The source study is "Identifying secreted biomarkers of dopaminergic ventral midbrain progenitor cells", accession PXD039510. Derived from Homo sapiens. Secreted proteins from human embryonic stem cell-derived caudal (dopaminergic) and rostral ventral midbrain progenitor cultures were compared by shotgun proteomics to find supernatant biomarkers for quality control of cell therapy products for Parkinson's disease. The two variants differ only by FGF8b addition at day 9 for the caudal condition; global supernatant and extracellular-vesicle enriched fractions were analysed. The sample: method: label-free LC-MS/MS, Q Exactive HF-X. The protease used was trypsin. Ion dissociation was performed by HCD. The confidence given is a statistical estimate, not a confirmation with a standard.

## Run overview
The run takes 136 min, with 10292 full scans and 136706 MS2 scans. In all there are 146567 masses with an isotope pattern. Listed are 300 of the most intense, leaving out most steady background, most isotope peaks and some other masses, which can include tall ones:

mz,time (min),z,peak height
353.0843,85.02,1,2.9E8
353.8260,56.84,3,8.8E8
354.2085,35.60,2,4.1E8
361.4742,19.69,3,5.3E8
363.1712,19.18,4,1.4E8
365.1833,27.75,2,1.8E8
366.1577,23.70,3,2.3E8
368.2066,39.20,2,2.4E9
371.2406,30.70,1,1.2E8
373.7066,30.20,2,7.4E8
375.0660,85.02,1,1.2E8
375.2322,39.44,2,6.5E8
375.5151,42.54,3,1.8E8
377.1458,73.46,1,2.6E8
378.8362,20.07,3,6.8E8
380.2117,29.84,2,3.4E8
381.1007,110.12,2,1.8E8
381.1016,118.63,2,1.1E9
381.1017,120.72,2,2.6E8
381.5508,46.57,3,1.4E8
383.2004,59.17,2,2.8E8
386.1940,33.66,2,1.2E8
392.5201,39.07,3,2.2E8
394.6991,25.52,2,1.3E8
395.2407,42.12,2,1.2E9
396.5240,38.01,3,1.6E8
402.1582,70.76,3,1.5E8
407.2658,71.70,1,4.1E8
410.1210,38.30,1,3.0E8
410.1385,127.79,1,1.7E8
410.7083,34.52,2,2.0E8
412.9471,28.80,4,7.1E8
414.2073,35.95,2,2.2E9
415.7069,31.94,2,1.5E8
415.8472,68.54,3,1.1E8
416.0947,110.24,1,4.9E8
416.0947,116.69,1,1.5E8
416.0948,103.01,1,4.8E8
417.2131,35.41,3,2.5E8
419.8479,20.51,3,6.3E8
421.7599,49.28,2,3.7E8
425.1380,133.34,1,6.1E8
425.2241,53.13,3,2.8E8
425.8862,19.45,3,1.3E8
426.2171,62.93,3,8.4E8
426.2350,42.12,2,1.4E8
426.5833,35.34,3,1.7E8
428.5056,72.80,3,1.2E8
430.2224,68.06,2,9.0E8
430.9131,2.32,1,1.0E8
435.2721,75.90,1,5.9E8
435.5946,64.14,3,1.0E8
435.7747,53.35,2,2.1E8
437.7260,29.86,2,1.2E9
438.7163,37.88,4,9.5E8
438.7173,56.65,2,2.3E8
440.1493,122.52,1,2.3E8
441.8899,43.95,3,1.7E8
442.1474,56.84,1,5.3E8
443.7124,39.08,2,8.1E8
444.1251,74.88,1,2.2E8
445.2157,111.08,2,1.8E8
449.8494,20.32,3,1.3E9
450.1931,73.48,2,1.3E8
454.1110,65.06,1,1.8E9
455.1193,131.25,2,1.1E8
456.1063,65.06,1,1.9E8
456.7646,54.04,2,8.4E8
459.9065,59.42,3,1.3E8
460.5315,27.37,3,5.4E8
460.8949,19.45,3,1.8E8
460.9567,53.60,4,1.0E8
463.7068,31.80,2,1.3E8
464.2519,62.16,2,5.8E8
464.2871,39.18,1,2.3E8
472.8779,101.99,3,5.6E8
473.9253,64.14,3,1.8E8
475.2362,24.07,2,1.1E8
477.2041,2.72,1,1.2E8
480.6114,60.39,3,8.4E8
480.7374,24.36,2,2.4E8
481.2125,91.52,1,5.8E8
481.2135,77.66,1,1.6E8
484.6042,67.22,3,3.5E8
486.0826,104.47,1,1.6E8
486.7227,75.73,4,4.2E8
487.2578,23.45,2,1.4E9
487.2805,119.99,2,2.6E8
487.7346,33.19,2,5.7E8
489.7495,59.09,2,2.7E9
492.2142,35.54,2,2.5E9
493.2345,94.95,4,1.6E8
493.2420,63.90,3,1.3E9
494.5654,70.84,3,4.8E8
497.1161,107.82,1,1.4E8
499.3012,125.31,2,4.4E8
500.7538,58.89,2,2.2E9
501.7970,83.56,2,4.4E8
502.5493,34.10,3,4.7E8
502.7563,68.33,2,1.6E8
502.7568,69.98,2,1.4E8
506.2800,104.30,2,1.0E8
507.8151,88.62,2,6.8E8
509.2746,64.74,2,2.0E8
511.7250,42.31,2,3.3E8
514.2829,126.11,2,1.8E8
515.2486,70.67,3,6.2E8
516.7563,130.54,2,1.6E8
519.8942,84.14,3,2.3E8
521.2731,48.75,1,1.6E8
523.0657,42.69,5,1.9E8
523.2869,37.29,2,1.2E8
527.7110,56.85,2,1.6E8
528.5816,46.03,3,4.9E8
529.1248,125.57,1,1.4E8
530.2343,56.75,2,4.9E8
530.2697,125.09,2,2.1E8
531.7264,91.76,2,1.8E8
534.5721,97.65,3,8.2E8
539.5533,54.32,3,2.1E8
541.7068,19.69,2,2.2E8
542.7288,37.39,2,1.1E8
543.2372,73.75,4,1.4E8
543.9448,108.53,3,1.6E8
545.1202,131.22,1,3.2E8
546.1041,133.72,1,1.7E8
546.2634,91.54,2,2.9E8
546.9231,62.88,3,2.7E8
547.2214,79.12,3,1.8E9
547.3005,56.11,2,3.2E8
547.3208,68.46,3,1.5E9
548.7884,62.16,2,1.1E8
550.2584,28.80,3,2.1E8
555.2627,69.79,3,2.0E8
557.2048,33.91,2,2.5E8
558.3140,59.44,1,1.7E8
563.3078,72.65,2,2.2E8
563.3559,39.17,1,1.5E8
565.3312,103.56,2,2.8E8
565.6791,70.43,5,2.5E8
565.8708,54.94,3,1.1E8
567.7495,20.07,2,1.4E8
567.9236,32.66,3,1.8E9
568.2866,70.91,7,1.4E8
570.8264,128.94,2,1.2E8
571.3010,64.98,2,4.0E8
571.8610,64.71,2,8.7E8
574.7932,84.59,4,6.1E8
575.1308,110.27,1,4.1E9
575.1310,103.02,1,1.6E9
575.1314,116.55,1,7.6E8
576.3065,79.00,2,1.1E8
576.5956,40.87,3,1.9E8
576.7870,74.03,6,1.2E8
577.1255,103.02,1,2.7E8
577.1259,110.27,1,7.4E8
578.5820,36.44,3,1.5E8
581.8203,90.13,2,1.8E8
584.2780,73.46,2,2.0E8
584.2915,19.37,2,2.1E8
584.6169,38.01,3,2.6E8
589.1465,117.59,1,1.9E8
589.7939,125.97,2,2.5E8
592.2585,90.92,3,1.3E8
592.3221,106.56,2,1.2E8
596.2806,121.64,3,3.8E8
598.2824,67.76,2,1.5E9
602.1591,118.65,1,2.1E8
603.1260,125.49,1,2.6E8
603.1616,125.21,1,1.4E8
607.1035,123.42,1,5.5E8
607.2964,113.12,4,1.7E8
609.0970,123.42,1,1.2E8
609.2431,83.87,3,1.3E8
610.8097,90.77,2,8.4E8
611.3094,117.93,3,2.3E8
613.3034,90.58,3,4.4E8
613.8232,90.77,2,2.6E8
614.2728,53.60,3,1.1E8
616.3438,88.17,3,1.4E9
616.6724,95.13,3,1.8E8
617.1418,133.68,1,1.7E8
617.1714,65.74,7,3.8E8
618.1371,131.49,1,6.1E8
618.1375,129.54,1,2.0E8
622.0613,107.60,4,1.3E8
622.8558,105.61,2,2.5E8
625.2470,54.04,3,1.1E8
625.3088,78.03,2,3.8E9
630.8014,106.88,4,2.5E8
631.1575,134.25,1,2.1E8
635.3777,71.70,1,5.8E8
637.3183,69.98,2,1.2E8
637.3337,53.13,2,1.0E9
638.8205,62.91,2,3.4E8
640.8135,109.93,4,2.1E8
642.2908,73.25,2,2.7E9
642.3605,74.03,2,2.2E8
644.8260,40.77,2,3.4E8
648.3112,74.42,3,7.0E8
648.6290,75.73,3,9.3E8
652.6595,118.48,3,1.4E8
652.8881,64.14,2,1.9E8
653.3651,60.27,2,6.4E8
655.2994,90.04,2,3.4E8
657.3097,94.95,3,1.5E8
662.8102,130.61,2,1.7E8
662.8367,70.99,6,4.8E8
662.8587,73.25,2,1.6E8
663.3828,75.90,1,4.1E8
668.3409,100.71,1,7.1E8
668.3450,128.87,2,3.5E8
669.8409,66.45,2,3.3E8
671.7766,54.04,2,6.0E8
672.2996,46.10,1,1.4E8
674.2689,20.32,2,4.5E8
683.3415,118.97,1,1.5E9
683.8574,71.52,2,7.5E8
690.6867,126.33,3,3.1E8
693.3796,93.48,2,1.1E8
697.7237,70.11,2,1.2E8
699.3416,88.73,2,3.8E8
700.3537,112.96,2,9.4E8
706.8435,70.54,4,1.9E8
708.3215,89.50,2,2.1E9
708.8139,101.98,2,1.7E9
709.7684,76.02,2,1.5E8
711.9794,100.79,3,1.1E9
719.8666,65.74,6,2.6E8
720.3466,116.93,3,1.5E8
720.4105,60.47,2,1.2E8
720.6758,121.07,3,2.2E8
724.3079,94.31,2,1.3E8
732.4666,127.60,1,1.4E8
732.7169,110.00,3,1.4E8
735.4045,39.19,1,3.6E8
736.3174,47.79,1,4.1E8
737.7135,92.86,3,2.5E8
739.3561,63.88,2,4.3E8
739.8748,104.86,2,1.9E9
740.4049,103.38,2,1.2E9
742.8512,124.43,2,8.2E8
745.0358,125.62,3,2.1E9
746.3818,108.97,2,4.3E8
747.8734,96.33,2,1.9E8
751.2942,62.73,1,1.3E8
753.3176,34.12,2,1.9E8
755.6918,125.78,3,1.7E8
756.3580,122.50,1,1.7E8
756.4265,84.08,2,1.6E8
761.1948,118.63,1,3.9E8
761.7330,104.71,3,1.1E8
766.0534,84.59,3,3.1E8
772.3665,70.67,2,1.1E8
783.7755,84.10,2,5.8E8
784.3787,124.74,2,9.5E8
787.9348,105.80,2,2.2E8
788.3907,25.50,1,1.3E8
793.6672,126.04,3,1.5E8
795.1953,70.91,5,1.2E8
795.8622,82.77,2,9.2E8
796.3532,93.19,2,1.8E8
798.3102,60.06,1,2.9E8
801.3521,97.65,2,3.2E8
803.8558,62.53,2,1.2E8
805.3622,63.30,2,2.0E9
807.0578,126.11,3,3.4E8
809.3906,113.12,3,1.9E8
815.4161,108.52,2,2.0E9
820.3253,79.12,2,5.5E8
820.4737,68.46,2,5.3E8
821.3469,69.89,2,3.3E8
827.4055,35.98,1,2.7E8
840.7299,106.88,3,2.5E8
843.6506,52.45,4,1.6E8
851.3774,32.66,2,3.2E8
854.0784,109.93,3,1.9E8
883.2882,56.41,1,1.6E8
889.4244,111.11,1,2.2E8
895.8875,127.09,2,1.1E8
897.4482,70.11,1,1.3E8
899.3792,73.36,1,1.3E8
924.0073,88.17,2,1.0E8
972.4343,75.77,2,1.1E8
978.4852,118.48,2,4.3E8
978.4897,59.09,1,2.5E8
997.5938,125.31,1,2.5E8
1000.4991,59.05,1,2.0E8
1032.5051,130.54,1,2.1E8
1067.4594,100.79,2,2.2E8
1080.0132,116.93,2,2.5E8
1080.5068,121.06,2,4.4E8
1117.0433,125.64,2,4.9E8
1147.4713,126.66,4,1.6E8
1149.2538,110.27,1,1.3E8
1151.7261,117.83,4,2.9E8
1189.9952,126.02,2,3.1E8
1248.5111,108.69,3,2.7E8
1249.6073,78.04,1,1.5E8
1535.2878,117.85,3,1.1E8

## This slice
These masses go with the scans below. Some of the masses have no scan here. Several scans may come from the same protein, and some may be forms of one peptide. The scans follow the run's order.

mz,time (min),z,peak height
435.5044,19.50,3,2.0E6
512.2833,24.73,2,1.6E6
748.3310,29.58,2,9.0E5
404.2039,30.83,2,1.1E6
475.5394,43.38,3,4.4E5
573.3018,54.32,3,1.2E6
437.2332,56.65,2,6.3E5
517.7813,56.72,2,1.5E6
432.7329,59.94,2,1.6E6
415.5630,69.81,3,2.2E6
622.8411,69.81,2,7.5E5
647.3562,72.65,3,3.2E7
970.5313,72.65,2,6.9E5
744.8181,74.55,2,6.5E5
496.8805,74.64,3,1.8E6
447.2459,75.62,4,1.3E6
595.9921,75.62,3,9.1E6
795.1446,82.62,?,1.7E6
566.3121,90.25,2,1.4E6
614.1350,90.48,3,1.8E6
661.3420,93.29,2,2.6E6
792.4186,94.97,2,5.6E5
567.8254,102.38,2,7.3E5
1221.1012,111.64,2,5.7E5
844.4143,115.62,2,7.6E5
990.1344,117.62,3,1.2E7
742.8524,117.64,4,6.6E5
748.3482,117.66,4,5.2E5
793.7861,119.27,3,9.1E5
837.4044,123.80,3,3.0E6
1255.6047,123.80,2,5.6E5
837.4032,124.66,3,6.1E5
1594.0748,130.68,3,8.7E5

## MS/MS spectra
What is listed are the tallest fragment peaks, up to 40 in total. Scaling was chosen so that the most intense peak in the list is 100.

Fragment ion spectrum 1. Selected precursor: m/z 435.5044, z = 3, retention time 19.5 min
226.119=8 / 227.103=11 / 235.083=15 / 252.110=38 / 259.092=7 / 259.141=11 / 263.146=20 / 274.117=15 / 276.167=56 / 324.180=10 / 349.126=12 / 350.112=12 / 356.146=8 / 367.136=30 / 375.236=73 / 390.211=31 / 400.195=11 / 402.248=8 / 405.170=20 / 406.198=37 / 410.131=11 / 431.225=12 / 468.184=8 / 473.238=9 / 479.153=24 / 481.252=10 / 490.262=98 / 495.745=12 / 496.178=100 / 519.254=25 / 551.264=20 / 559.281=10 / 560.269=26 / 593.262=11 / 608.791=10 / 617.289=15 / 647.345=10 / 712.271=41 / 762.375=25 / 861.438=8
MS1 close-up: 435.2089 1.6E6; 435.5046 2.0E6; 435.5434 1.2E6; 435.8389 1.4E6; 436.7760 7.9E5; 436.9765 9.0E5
Plausible peptides:
1. NHDEPC[Cysteinyl]DVTR, probable
Source protein: A disintegrin and metalloproteinase with thrombospondin motifs 12 (ADAMTS12, P58397)
Peak labels: {"internal-EP": 227.10, "b2-NH3": 235.08, "b2": 252.11, "y2-NH3": 259.14, "y2": 276.17, "b3-H2O": 349.13, "b3-NH3": 350.11, "b3": 367.14, "y3": 375.24, "y6(2+)": 405.17, "a4": 468.18, "y4-NH3": 473.24, "b4-NH3": 479.15, "y4": 490.26, "b4": 496.18, "y5": 712.27}

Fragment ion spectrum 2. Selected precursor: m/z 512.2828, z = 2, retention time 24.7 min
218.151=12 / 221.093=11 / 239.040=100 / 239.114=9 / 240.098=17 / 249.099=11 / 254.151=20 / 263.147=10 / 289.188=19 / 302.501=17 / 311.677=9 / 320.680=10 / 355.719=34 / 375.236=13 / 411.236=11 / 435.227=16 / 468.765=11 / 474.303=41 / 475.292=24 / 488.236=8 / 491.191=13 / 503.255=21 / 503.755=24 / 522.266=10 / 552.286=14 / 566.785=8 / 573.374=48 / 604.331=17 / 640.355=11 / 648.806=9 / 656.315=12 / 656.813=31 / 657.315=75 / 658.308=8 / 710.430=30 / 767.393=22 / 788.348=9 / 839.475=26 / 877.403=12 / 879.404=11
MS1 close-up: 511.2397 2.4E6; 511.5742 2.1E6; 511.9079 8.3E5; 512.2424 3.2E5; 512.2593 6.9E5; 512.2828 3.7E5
Plausible peptides:
1. SPEHVVVTR, secure
Source protein: Inter-alpha-trypsin inhibitor heavy chain H4 (ITIH4, Q14624)
Peak labels: {"y6(2+)": 355.72, "y3": 375.24, "y7-H2O(2+)": 411.24, "y8(2+)": 468.77, "y4": 474.30, "y5": 573.37, "y6": 710.43, "y7": 839.48}

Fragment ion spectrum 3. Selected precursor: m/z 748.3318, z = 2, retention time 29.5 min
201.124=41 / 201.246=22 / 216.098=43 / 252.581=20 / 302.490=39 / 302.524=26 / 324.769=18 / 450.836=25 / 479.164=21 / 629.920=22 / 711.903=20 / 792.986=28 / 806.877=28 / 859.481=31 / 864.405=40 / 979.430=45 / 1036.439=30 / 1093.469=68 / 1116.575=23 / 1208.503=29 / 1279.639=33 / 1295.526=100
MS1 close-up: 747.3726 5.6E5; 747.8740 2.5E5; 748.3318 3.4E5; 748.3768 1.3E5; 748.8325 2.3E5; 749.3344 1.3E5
Plausible peptides:
1. TVSDGGDGSSSEEIR, probable
Source protein: Contactin-6 (CNTN6, Q9UQ52)
Peak labels: {"b2": 201.12, "y8": 864.41, "y9": 979.43, "y10": 1036.44, "y11": 1093.47, "y12": 1208.50, "y13": 1295.53}

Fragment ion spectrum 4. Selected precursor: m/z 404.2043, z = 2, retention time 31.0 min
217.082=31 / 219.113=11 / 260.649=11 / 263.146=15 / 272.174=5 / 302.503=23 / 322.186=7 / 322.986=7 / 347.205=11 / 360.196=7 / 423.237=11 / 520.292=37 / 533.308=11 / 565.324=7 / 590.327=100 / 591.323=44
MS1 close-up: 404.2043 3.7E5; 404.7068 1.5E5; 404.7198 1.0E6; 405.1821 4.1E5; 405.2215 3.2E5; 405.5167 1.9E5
Plausible peptides:
1. SEAPTFR, secure
Source protein: A disintegrin and metalloproteinase with thrombospondin motifs 12 (ADAMTS12, P58397)
Peak labels: {"b2": 217.08, "y4(2+)": 260.65, "y2": 322.19, "y3": 423.24, "y4": 520.29, "y5": 591.32}

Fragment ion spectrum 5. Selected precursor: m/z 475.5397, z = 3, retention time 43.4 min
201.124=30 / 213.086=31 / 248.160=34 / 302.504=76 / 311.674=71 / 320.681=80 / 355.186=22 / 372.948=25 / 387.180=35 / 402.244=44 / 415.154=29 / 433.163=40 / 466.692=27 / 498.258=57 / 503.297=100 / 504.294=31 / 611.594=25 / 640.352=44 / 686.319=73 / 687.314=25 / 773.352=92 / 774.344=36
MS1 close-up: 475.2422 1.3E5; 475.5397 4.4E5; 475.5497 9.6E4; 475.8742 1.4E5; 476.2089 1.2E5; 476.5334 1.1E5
Plausible peptides:
1. ETNSGYSGMWHR, probable
Source protein: Exostosin-like 2 (EXTL2, Q9UBQ6)
Peak labels: {"b2-H2O": 213.09, "y6(2+)": 387.18, "b4-NH3": 415.15, "y3": 498.26, "y5": 686.32, "y6": 773.35}

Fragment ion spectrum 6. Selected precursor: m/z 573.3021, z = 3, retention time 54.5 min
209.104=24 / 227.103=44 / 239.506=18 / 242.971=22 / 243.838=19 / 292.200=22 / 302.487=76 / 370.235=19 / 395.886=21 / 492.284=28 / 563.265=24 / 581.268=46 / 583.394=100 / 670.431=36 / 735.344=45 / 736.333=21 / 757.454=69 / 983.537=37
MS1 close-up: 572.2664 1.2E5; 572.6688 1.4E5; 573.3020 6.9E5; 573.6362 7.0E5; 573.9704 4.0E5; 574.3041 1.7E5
Plausible peptides:
1. AHTDVGPGPESSPVLVR, probable
Source protein: Receptor-type tyrosine-protein phosphatase F (PTPRF, P10586)
Peak labels: {"b2": 209.10, "internal-PE": 227.10, "y5(2+)": 292.20, "y9(2+)": 492.28, "b6-H2O": 563.27, "b6": 581.27, "y5": 583.39, "y6": 670.43, "b8": 735.34, "y7": 757.45}

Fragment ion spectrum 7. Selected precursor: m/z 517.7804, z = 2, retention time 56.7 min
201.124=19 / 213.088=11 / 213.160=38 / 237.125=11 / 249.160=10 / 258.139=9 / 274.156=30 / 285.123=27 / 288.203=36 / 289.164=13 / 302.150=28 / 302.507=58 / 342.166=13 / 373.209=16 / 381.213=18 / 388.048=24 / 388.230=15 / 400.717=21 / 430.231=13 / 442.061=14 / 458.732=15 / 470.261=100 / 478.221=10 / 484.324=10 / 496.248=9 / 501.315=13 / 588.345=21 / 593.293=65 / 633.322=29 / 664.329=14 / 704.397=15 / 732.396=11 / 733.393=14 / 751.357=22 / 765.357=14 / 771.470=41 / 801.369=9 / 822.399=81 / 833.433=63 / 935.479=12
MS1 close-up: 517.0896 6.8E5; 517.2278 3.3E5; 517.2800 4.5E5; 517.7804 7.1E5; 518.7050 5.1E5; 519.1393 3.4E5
Plausible peptides:
1. VLASAPDFSK, secure
Source protein: Contactin-6 (CNTN6, Q9UQ52)
Peak labels: {"b2": 213.16, "y3": 381.21, "y5": 593.29, "y6": 664.33, "y7": 751.36, "y8": 822.40, "y9": 935.48}

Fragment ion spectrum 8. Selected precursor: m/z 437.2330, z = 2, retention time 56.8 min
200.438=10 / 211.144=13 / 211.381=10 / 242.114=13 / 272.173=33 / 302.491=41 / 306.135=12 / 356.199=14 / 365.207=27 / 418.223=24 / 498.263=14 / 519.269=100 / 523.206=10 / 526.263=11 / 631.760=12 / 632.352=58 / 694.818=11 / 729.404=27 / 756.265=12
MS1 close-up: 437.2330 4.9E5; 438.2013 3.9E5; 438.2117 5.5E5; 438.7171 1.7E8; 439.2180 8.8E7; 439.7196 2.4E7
Plausible peptides:
1. SGPLTGWR, secure
Source protein: Vesicular integral-membrane protein VIP36 (LMAN2, Q12907)
Peak labels: {"internal-PL": 211.14, "b3": 242.11, "y6-H2O(2+)": 356.20, "y6(2+)": 365.21, "y3": 418.22, "y4": 519.27, "y5": 632.35, "y6": 729.40}

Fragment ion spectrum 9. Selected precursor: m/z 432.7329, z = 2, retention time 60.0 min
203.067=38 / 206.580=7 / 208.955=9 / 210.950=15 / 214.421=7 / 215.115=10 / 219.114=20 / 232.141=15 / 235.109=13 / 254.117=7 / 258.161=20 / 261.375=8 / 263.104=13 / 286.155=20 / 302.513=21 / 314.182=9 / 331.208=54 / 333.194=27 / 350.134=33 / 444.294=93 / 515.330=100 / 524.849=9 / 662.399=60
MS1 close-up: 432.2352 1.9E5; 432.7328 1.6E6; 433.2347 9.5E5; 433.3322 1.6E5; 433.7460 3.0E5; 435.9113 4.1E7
Plausible peptides:
1. SDFAIVGR, secure
Source protein: WAP, Kazal, immunoglobulin, Kunitz and NTR domain-containing protein 1 (WFIKKN1, Q96NZ8)
Peak labels: {"b2": 203.07, "y2-NH3": 215.12, "internal-FA": 219.11, "y2": 232.14, "internal-DF-CO": 235.11, "internal-DF": 263.10, "y3-NH3": 314.18, "y3": 331.21, "b3": 350.13, "y4": 444.29, "y5": 515.33, "y6": 662.40}

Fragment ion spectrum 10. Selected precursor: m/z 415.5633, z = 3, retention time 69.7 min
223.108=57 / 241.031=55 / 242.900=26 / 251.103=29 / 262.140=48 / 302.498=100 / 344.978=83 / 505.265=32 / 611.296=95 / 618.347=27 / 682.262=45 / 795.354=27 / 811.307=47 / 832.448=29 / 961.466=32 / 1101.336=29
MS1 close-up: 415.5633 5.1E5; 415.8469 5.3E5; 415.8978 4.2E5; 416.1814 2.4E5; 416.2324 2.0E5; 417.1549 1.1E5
Plausible peptides:
1. VALEDVLKDDK, secure
Source protein: WAP, Kazal, immunoglobulin, Kunitz and NTR domain-containing protein 1 (WFIKKN1, Q96NZ8)
Peak labels: {"y2": 262.14, "y4": 505.27, "y5": 618.35, "y7": 832.45, "y8": 961.47}

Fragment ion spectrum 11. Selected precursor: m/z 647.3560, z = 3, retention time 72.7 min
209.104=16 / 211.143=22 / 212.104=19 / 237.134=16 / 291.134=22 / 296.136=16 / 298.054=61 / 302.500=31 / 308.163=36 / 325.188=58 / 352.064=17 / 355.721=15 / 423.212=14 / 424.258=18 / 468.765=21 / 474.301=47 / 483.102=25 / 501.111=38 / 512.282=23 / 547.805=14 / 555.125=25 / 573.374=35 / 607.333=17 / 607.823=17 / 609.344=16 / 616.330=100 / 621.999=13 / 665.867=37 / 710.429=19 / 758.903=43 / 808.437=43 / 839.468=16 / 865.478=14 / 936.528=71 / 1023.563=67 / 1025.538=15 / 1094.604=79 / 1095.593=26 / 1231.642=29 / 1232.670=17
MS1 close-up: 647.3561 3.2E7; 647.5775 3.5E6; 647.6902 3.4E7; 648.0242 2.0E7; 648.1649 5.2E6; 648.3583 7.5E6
Against scan 2, this peptide measures about 916.50 Da heavier. Shared peaks include scan 2's y4, y5, y6, y6(2+), y7 and y8(2+).
Plausible peptides:
1. NPLVWVHASPEHVVVTR, secure
Source protein: Inter-alpha-trypsin inhibitor heavy chain H4 (ITIH4, Q14624)
Peak labels: {"internal-HA": 209.10, "internal-PL": 211.14, "b2": 212.10, "internal-VH": 237.13, "internal-HAS": 296.14, "b3-NH3": 308.16, "b3": 325.19, "y6(2+)": 355.72, "internal-WVH": 423.21, "b4": 424.26, "y8(2+)": 468.77, "y4": 474.30, "y9(2+)": 512.28, "y10(2+)": 547.81, "y5": 573.37, "y11-H2O(2+)": 607.33, "y11-NH3(2+)": 607.82, "y16(3+)": 609.34, "y11(2+)": 616.33, "y12(2+)": 665.87, "y6": 710.43, "y13(2+)": 758.90, "y14(2+)": 808.44, "y7": 839.47, "y8": 936.53, "y9": 1023.56, "y10": 1094.60, "y11": 1231.64}

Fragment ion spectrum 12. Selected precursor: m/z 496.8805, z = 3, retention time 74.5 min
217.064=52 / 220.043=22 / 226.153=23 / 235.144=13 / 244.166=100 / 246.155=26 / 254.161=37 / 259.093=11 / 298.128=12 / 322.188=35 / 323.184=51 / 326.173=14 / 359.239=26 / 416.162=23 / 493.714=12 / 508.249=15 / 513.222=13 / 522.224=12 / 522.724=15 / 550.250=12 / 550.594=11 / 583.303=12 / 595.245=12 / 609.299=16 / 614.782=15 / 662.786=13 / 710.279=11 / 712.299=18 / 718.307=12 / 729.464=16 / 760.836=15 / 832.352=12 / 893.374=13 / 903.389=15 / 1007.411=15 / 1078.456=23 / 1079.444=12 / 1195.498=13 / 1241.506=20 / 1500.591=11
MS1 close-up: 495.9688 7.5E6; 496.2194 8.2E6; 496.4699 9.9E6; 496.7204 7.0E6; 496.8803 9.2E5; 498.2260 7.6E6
Plausible peptides:
1. WTELAGC[Cysteinyl]TADFR, outside chance
Source protein: Vesicular integral-membrane protein VIP36 (LMAN2, Q12907), if the peptide is right
Peak labels: {"y2": 322.19, "y6(2+)": 416.16, "y4": 508.25, "y5": 609.30}

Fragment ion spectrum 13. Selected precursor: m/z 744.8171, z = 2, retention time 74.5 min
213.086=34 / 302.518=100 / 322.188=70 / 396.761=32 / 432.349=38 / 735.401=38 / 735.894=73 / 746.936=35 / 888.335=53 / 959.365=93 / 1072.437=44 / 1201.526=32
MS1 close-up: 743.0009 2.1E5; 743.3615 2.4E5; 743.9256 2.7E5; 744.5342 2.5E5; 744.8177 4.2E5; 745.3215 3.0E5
Plausible peptides:
1. WTELAGC[Cysteinyl]TADFR, outside chance
Source protein: Vesicular integral-membrane protein VIP36 (LMAN2, Q12907), if the peptide is right
Peak labels: {"y2": 322.19, "y7": 888.34, "y8": 959.37, "y9": 1072.44}

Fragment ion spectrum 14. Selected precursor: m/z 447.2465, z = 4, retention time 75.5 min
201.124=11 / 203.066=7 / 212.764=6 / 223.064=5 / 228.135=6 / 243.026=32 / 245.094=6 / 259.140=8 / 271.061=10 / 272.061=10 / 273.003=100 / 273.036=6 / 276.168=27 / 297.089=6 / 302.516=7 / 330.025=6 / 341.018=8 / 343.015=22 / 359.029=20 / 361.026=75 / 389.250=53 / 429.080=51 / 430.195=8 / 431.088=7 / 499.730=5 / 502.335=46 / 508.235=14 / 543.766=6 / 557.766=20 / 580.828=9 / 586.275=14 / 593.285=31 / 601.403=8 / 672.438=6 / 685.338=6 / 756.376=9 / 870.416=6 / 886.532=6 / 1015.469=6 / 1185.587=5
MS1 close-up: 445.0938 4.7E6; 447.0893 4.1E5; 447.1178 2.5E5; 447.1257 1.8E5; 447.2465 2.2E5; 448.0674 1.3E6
Plausible peptides:
1. SDLNPVHHDVAVLLTR, secure
Source protein: A disintegrin and metalloproteinase with thrombospondin motifs 12 (ADAMTS12, P58397)
Peak labels: {"b2": 203.07, "y2-NH3": 259.14, "y2": 276.17, "y3": 389.25, "b4": 430.20, "y4": 502.34, "b9(2+)": 508.24, "b10(2+)": 557.77, "y10(2+)": 580.83, "internal-PVHHD": 586.28, "b11(2+)": 593.29, "y5": 601.40, "y6": 672.44, "internal-PVHHDV": 685.34, "y8": 886.53, "b9": 1015.47, "b11": 1185.59}

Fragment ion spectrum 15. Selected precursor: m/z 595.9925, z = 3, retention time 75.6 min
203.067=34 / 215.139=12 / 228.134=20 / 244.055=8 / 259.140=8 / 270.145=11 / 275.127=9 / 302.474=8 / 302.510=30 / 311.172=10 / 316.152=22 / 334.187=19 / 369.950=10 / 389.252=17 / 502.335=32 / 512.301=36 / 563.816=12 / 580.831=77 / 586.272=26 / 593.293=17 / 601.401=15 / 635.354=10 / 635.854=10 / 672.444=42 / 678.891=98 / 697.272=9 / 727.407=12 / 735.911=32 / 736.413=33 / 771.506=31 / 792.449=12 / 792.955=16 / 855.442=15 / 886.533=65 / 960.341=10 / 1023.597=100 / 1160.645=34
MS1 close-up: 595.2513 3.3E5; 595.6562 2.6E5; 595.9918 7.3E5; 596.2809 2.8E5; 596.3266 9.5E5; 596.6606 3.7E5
The same neutral mass as scan 14, at another charge and at about the same time. The peaks in common include that scan's b2, b11(2+), y3, y4, y5, y6, y8 and y10(2+).
Plausible peptides:
1. SDLNPVHHDVAVLLTR, secure
Source protein: A disintegrin and metalloproteinase with thrombospondin motifs 12 (ADAMTS12, P58397)
Peak labels: {"b2": 203.07, "internal-LT": 215.14, "internal-LN": 228.13, "y2-NH3": 259.14, "internal-HH": 275.13, "internal-NPV": 311.17, "b3": 316.15, "internal-PVH": 334.19, "y3": 389.25, "y4": 502.34, "y9(2+)": 512.30, "y10(2+)": 580.83, "internal-PVHHD": 586.27, "b11(2+)": 593.29, "y5": 601.40, "y6": 672.44, "y12(2+)": 678.89, "y13-NH3(2+)": 727.41, "y13(2+)": 735.91, "y13(2+)+i": 736.41, "y7": 771.51, "y14(2+)": 792.45, "y14(2+)+i": 792.96, "y8": 886.53, "y9": 1023.60, "y10": 1160.65}

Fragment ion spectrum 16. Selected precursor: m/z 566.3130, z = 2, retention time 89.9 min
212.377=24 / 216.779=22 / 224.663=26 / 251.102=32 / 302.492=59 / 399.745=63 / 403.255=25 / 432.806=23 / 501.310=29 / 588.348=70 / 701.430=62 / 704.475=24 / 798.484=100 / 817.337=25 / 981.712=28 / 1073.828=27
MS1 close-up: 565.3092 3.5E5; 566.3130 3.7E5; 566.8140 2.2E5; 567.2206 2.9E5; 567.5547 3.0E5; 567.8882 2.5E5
Plausible peptides:
1. ADFPLSVVQR, probable
Source protein: WAP, Kazal, immunoglobulin, Kunitz and NTR domain-containing protein 1 (WFIKKN1, Q96NZ8)
Peak labels: {"y7(2+)": 399.75, "y4": 501.31, "y5": 588.35, "y6": 701.43, "y7": 798.48}

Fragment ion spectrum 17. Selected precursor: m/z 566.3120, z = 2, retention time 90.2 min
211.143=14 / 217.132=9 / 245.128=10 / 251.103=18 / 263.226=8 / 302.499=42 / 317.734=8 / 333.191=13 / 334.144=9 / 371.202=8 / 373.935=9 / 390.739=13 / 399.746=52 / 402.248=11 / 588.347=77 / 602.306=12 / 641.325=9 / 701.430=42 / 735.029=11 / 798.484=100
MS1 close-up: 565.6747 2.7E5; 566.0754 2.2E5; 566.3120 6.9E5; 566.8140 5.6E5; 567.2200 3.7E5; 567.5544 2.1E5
The same precursor as scan 16 and at about the same time. The peaks in common include that scan's y5, y6, y7 and y7(2+).
Plausible peptides:
1. ADFPLSVVQR, probable
Source protein: WAP, Kazal, immunoglobulin, Kunitz and NTR domain-containing protein 1 (WFIKKN1, Q96NZ8)
Peak labels: {"internal-PL": 211.14, "internal-FP-CO": 217.13, "internal-FP": 245.13, "b3": 334.14, "y7-H2O(2+)": 390.74, "y7(2+)": 399.75, "y3": 402.25, "y5": 588.35, "y6": 701.43, "y7": 798.48}

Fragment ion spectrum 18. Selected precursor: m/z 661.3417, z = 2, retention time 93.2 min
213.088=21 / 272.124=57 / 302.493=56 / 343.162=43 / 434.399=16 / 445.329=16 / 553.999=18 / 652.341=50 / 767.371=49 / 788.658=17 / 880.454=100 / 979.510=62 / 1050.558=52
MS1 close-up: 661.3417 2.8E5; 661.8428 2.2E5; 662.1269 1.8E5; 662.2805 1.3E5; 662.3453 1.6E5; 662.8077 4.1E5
Plausible peptides:
1. DGVAVLDAGSYVR, probable
Source protein: WAP, Kazal, immunoglobulin, Kunitz and NTR domain-containing protein 1 (WFIKKN1, Q96NZ8)
Peak labels: {"b3": 272.12, "b4": 343.16, "y6": 652.34, "y7": 767.37, "y8": 880.45, "y10": 1050.56}

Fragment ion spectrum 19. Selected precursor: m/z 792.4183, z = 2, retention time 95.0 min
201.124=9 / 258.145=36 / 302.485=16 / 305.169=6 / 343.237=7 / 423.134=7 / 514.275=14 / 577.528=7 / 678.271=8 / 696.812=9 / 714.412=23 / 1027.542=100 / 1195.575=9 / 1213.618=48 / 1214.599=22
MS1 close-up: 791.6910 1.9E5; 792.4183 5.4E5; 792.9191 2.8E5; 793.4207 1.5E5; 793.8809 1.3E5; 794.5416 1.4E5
Plausible peptides:
1. SIGIGEPSEPSELLR, probable
Source protein: Contactin-6 (CNTN6, Q9UQ52)
Peak labels: {"b2": 201.12, "b3": 258.15, "y9(2+)": 514.28, "y6": 714.41, "y9": 1027.54, "y11": 1213.62}

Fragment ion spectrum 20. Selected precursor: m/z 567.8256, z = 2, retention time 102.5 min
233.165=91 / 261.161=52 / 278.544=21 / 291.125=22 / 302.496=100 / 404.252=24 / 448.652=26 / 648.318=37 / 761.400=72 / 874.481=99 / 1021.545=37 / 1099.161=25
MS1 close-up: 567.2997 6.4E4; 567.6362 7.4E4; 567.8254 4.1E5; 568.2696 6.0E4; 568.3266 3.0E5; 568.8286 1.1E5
Plausible peptides:
1. IFLLEDGSLK, secure
Source protein: Contactin-6 (CNTN6, Q9UQ52)
Peak labels: {"a2": 233.17, "b2": 261.16, "y4": 404.25, "y6": 648.32, "y7": 761.40, "y8": 874.48, "y9": 1021.55}

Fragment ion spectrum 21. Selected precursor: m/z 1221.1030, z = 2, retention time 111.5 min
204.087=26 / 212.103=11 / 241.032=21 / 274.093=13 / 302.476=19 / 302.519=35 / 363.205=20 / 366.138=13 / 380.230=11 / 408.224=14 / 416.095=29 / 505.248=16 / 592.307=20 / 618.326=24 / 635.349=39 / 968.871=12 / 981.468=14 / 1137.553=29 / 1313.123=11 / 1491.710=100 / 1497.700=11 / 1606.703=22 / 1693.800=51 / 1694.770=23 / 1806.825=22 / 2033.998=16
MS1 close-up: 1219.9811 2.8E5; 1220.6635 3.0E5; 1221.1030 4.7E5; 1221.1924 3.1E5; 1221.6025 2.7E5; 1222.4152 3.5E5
Plausible peptides:
1. [Delta:H(2)C(2)]-QGPVNLLSDPEQGVEVTGQYER, uncertain
Source protein: Inter-alpha-trypsin inhibitor heavy chain H4 (ITIH4, Q14624), if the peptide is right
Peak labels: {"b2": 212.10, "a4": 380.23, "b4": 408.22, "b5-NH3": 505.25, "b6-NH3": 618.33, "b6": 635.35, "y8": 981.47, "y10": 1137.55, "y13": 1491.71, "y14": 1606.70, "y16": 1806.83, "y18": 2034.00}

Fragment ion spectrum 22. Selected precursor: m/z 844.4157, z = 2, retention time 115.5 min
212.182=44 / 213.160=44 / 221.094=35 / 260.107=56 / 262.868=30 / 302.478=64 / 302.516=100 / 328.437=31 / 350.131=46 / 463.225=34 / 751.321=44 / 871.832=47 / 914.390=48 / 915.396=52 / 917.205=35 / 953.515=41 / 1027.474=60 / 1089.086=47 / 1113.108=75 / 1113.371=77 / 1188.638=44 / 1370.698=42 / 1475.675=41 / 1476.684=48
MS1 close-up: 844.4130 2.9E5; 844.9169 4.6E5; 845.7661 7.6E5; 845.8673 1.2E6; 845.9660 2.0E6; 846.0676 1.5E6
Plausible peptides:
1. VLGYEVLYWTDDSK, probable
Source protein: Contactin-6 (CNTN6, Q9UQ52)
Peak labels: {"b2": 213.16, "y6": 751.32, "y7": 914.39, "y7+i": 915.40, "y8": 1027.47, "y12": 1475.68, "y12+i": 1476.68}

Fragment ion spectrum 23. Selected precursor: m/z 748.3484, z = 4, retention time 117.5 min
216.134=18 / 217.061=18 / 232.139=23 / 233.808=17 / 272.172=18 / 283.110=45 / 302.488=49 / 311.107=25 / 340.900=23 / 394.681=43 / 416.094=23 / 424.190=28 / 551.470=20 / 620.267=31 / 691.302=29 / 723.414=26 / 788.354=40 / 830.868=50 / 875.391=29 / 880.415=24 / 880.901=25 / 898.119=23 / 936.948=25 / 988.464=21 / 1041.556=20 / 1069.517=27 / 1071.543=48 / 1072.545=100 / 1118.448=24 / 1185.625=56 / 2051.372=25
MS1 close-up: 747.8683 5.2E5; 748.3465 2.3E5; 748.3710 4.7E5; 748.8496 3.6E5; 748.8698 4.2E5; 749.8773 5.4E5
Plausible peptides:
1. FSSHVGGTLGQFYQEVLWGSPAASDDGR with a sodium ion in place of a proton (+21.982 Da); the site is not settled, uncertain
Source protein: Inter-alpha-trypsin inhibitor heavy chain H4 (ITIH4, Q14624), if the peptide is right
Peak labels: {"y2": 232.14, "y8(2+)": 394.68, "y6": 620.27, "y7": 691.30, "y8": 788.35, "b15(2+)": 830.87, "y9": 875.39, "b16(2+)": 880.42, "b17(2+)": 936.95, "b11": 1071.54}

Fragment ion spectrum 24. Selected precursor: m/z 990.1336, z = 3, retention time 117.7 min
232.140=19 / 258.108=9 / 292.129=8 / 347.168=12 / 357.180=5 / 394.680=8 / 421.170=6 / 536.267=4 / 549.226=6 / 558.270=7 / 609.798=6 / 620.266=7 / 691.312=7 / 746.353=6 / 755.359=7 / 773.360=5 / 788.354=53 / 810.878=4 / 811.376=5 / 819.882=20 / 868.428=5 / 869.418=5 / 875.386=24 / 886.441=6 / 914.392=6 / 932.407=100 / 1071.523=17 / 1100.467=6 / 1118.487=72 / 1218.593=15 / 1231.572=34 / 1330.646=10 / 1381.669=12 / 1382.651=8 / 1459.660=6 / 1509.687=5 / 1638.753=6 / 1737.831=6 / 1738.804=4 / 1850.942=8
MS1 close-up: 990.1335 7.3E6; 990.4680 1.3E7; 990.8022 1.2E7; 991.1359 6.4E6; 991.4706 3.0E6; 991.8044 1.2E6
Plausible peptides:
1. FSSHVGGTLGQFYQEVLWGSPAASDDGR, secure
Source protein: Inter-alpha-trypsin inhibitor heavy chain H4 (ITIH4, Q14624)
Peak labels: {"y2": 232.14, "internal-QE": 258.11, "internal-YQ": 292.13, "y3": 347.17, "y8(2+)": 394.68, "internal-YQE": 421.17, "b11(2+)": 536.27, "y5": 549.23, "b5": 558.27, "b12(2+)": 609.80, "y6": 620.27, "b14-H2O(2+)": 746.35, "b14(2+)": 755.36, "b8": 773.36, "y8": 788.35, "b15-H2O(2+)": 810.88, "b15-NH3(2+)": 811.38, "b15(2+)": 819.88, "b9-H2O": 868.43, "b16(2+)": 869.42, "y9": 875.39, "b9": 886.44, "y10-H2O": 914.39, "y10": 932.41, "b11": 1071.52, "y11-H2O": 1100.47, "y11": 1118.49, "b12": 1218.59, "y12": 1231.57, "y13": 1330.65, "b13": 1381.67, "b15": 1638.75, "b16": 1737.83}

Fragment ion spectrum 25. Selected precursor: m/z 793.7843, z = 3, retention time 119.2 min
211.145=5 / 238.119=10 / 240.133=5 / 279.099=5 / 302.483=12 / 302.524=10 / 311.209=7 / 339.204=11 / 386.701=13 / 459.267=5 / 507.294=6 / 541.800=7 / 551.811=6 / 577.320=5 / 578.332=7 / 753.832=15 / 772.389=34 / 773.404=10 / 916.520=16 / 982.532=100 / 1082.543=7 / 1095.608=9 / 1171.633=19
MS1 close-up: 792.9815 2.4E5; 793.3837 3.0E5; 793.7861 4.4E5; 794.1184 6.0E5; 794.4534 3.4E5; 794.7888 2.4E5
Plausible peptides:
1. APAVPAPIQAPSAILPLPGQSVER, probable
Source protein: a variant or close relative of Inter-alpha-trypsin inhibitor heavy chain H4 (ITIH4, Q14624)
Peak labels: {"b3": 240.13, "b4": 339.20, "y7(2+)": 386.70, "b6": 507.29, "y7": 772.39, "b10": 916.52, "y9": 982.53, "y10": 1095.61, "b13": 1171.63}

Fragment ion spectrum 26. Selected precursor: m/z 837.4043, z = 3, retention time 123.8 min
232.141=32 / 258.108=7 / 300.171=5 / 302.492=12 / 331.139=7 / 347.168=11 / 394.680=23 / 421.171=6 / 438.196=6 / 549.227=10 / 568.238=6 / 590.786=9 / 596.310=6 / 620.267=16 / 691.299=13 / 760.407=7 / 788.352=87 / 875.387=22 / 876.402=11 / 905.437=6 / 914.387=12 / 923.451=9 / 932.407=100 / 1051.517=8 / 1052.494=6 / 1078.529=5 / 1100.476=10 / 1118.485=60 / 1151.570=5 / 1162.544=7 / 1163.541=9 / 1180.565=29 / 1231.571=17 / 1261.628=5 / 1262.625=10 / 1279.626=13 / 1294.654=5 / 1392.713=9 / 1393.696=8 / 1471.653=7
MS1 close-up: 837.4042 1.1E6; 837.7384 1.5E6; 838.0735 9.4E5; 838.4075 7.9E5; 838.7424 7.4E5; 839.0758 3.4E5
Relative to scan 24, this peptide measures about 458.19 Da lighter. Recurring here: scan 24's y5, y6, y8, y8(2+), y9, y10, y11 and y12. Moved by the same mass: scan 24's b12 to 760.41 (b8 here), b15 to 1180.57 (b11 here), b16 to 1279.63 (b12 here).
Plausible peptides:
1. VGGTLGQFYQEVLWGSPAASDDGR, secure
Source protein: Inter-alpha-trypsin inhibitor heavy chain H4 (ITIH4, Q14624)
Peak labels: {"y2": 232.14, "internal-QE": 258.11, "internal-LW": 300.17, "internal-WGS": 331.14, "y3": 347.17, "y8(2+)": 394.68, "internal-YQE": 421.17, "y9(2+)": 438.20, "y5": 549.23, "internal-FYQE": 568.24, "b7-NH3": 596.31, "y6": 620.27, "y7": 691.30, "b8": 760.41, "y8": 788.35, "y9": 875.39, "y10-H2O": 914.39, "b9": 923.45, "y10": 932.41, "b10": 1051.52, "y11-H2O": 1100.48, "y11": 1118.49, "b11-H2O": 1162.54, "b11-NH3": 1163.54, "b11": 1180.57, "y12": 1231.57, "b12-H2O": 1261.63, "b12": 1279.63, "b13": 1392.71}

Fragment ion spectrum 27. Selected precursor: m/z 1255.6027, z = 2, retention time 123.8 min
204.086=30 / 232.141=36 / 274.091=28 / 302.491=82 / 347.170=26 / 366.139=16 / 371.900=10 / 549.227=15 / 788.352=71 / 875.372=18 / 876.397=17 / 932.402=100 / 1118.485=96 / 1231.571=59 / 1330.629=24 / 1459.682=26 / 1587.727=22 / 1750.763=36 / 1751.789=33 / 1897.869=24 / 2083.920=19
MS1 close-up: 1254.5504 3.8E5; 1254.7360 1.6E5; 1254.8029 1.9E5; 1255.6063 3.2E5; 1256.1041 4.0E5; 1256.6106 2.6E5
The same neutral mass as scan 26, at another charge and at about the same time. Shared peaks include that scan's y2, y3, y5, y8, y9, y10, y11 and y12.
Plausible peptides:
1. VGGTLGQFYQEVLWGSPAASDDGR, secure
Source protein: Inter-alpha-trypsin inhibitor heavy chain H4 (ITIH4, Q14624)
Peak labels: {"y2": 232.14, "y3": 347.17, "y5": 549.23, "y8": 788.35, "y9": 875.37, "y10": 932.40, "y11": 1118.49, "y12": 1231.57, "y13": 1330.63, "y14": 1459.68, "y15": 1587.73, "y17": 1897.87}

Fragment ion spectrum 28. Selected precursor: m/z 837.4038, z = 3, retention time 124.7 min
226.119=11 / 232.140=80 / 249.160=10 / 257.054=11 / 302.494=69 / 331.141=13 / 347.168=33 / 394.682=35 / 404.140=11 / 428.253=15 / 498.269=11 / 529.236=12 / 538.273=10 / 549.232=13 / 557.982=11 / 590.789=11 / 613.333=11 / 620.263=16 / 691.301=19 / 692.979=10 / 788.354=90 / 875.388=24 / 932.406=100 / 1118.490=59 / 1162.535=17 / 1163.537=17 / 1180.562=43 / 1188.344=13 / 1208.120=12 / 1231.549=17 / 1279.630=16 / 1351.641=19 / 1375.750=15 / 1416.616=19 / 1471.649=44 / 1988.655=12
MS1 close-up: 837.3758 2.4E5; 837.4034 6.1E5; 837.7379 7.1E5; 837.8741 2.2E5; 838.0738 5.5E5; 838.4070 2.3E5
The same neutral mass as scan 27, in a different charge state. Shared peaks include that scan's y2, y3, y5, y8, y9, y10 and y11.
Plausible peptides:
1. VGGTLGQFYQEVLWGSPAASDDGR, secure
Source protein: Inter-alpha-trypsin inhibitor heavy chain H4 (ITIH4, Q14624)
Peak labels: {"y2": 232.14, "internal-WGS": 331.14, "y3": 347.17, "y8(2+)": 394.68, "b5": 428.25, "y5": 549.23, "b7": 613.33, "y6": 620.26, "y7": 691.30, "y8": 788.35, "y9": 875.39, "y10": 932.41, "y11": 1118.49, "b11-NH3": 1163.54, "b11": 1180.56, "b12": 1279.63}

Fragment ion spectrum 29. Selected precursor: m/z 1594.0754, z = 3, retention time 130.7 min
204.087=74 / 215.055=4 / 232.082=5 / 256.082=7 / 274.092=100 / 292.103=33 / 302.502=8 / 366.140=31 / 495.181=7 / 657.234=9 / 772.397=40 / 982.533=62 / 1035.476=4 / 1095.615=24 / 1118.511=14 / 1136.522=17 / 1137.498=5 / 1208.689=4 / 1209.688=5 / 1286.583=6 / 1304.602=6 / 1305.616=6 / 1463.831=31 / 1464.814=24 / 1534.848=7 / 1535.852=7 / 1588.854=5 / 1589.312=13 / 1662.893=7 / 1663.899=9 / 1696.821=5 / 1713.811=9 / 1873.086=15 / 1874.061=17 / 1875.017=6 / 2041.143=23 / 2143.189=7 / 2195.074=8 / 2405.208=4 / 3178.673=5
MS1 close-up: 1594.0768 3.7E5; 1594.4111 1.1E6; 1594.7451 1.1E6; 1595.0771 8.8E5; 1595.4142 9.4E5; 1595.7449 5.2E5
Plausible peptides: no peptide assigned

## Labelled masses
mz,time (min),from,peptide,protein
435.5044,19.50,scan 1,NHDEPC[Cysteinyl]DVTR,ADAMTS12
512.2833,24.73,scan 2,SPEHVVVTR,ITIH4
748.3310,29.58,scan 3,TVSDGGDGSSSEEIR,CNTN6
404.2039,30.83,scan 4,SEAPTFR,ADAMTS12
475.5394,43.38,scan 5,ETNSGYSGMWHR,EXTL2
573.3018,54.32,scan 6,AHTDVGPGPESSPVLVR,PTPRF
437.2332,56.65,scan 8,SGPLTGWR,LMAN2
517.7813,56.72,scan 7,VLASAPDFSK,CNTN6
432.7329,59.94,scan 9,SDFAIVGR,WFIKKN1
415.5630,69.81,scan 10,VALEDVLKDDK,WFIKKN1
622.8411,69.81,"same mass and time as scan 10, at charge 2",VALEDVLKDDK,WFIKKN1
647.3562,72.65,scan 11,NPLVWVHASPEHVVVTR,ITIH4
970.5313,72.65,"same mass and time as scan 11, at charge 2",NPLVWVHASPEHVVVTR,ITIH4
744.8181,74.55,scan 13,WTELAGC[Cysteinyl]TADFR (only a guess),"LMAN2, if the peptide is right"
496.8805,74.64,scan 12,WTELAGC[Cysteinyl]TADFR (only a guess),"LMAN2, if the peptide is right"
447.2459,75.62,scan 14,SDLNPVHHDVAVLLTR,ADAMTS12
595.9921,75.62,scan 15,SDLNPVHHDVAVLLTR,ADAMTS12
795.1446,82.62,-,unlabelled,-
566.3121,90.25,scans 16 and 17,ADFPLSVVQR,WFIKKN1
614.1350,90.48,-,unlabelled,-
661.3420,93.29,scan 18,DGVAVLDAGSYVR,WFIKKN1
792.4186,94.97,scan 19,SIGIGEPSEPSELLR,CNTN6
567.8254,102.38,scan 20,IFLLEDGSLK,CNTN6
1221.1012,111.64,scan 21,[Delta:H(2)C(2)]-QGPVNLLSDPEQGVEVTGQYER (only a guess),"ITIH4, if the peptide is right"
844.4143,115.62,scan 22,VLGYEVLYWTDDSK,CNTN6
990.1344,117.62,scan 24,FSSHVGGTLGQFYQEVLWGSPAASDDGR,ITIH4
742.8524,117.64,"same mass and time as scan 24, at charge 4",FSSHVGGTLGQFYQEVLWGSPAASDDGR,ITIH4
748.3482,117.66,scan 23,FSSHVGGTLGQFYQEVLWGSPAASDDGR with a sodium ion in place of a proton (+21.982 Da) (unlocalised) (only a guess),"ITIH4, if the peptide is right"
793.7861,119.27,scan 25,APAVPAPIQAPSAILPLPGQSVER,a variant or close relative of ITIH4
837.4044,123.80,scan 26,VGGTLGQFYQEVLWGSPAASDDGR,ITIH4
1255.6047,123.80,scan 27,VGGTLGQFYQEVLWGSPAASDDGR,ITIH4
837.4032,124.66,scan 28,VGGTLGQFYQEVLWGSPAASDDGR,ITIH4
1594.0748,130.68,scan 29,unlabelled,-

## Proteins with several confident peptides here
- Scans 1, 4, 14 and 15: 3 peptides of A disintegrin and metalloproteinase with thrombospondin motifs 12 (ADAMTS12, P58397). These scans cover residues 332-347, 598-604 and 974-983 of its 1594 residues.
- Scans 2, 11, 24, 25, 26, 27 and 28: 5 peptides of Inter-alpha-trypsin inhibitor heavy chain H4 (ITIH4, Q14624) or of its close relatives. Scans 21 and 23 may belong here too.
- Scans 3, 7, 19, 20 and 22: 5 peptides of Contactin-6 (CNTN6, Q9UQ52). These scans cover residues 403-412, 456-465, 680-694, 835-848 and 976-990 of its 1028 residues.
- Scans 9, 10, 16, 17 and 18: 4 peptides of WAP, Kazal, immunoglobulin, Kunitz and NTR domain-containing protein 1 (WFIKKN1, Q96NZ8). These scans cover residues 274-283, 433-440, 457-467 and 509-521 of its 548 residues.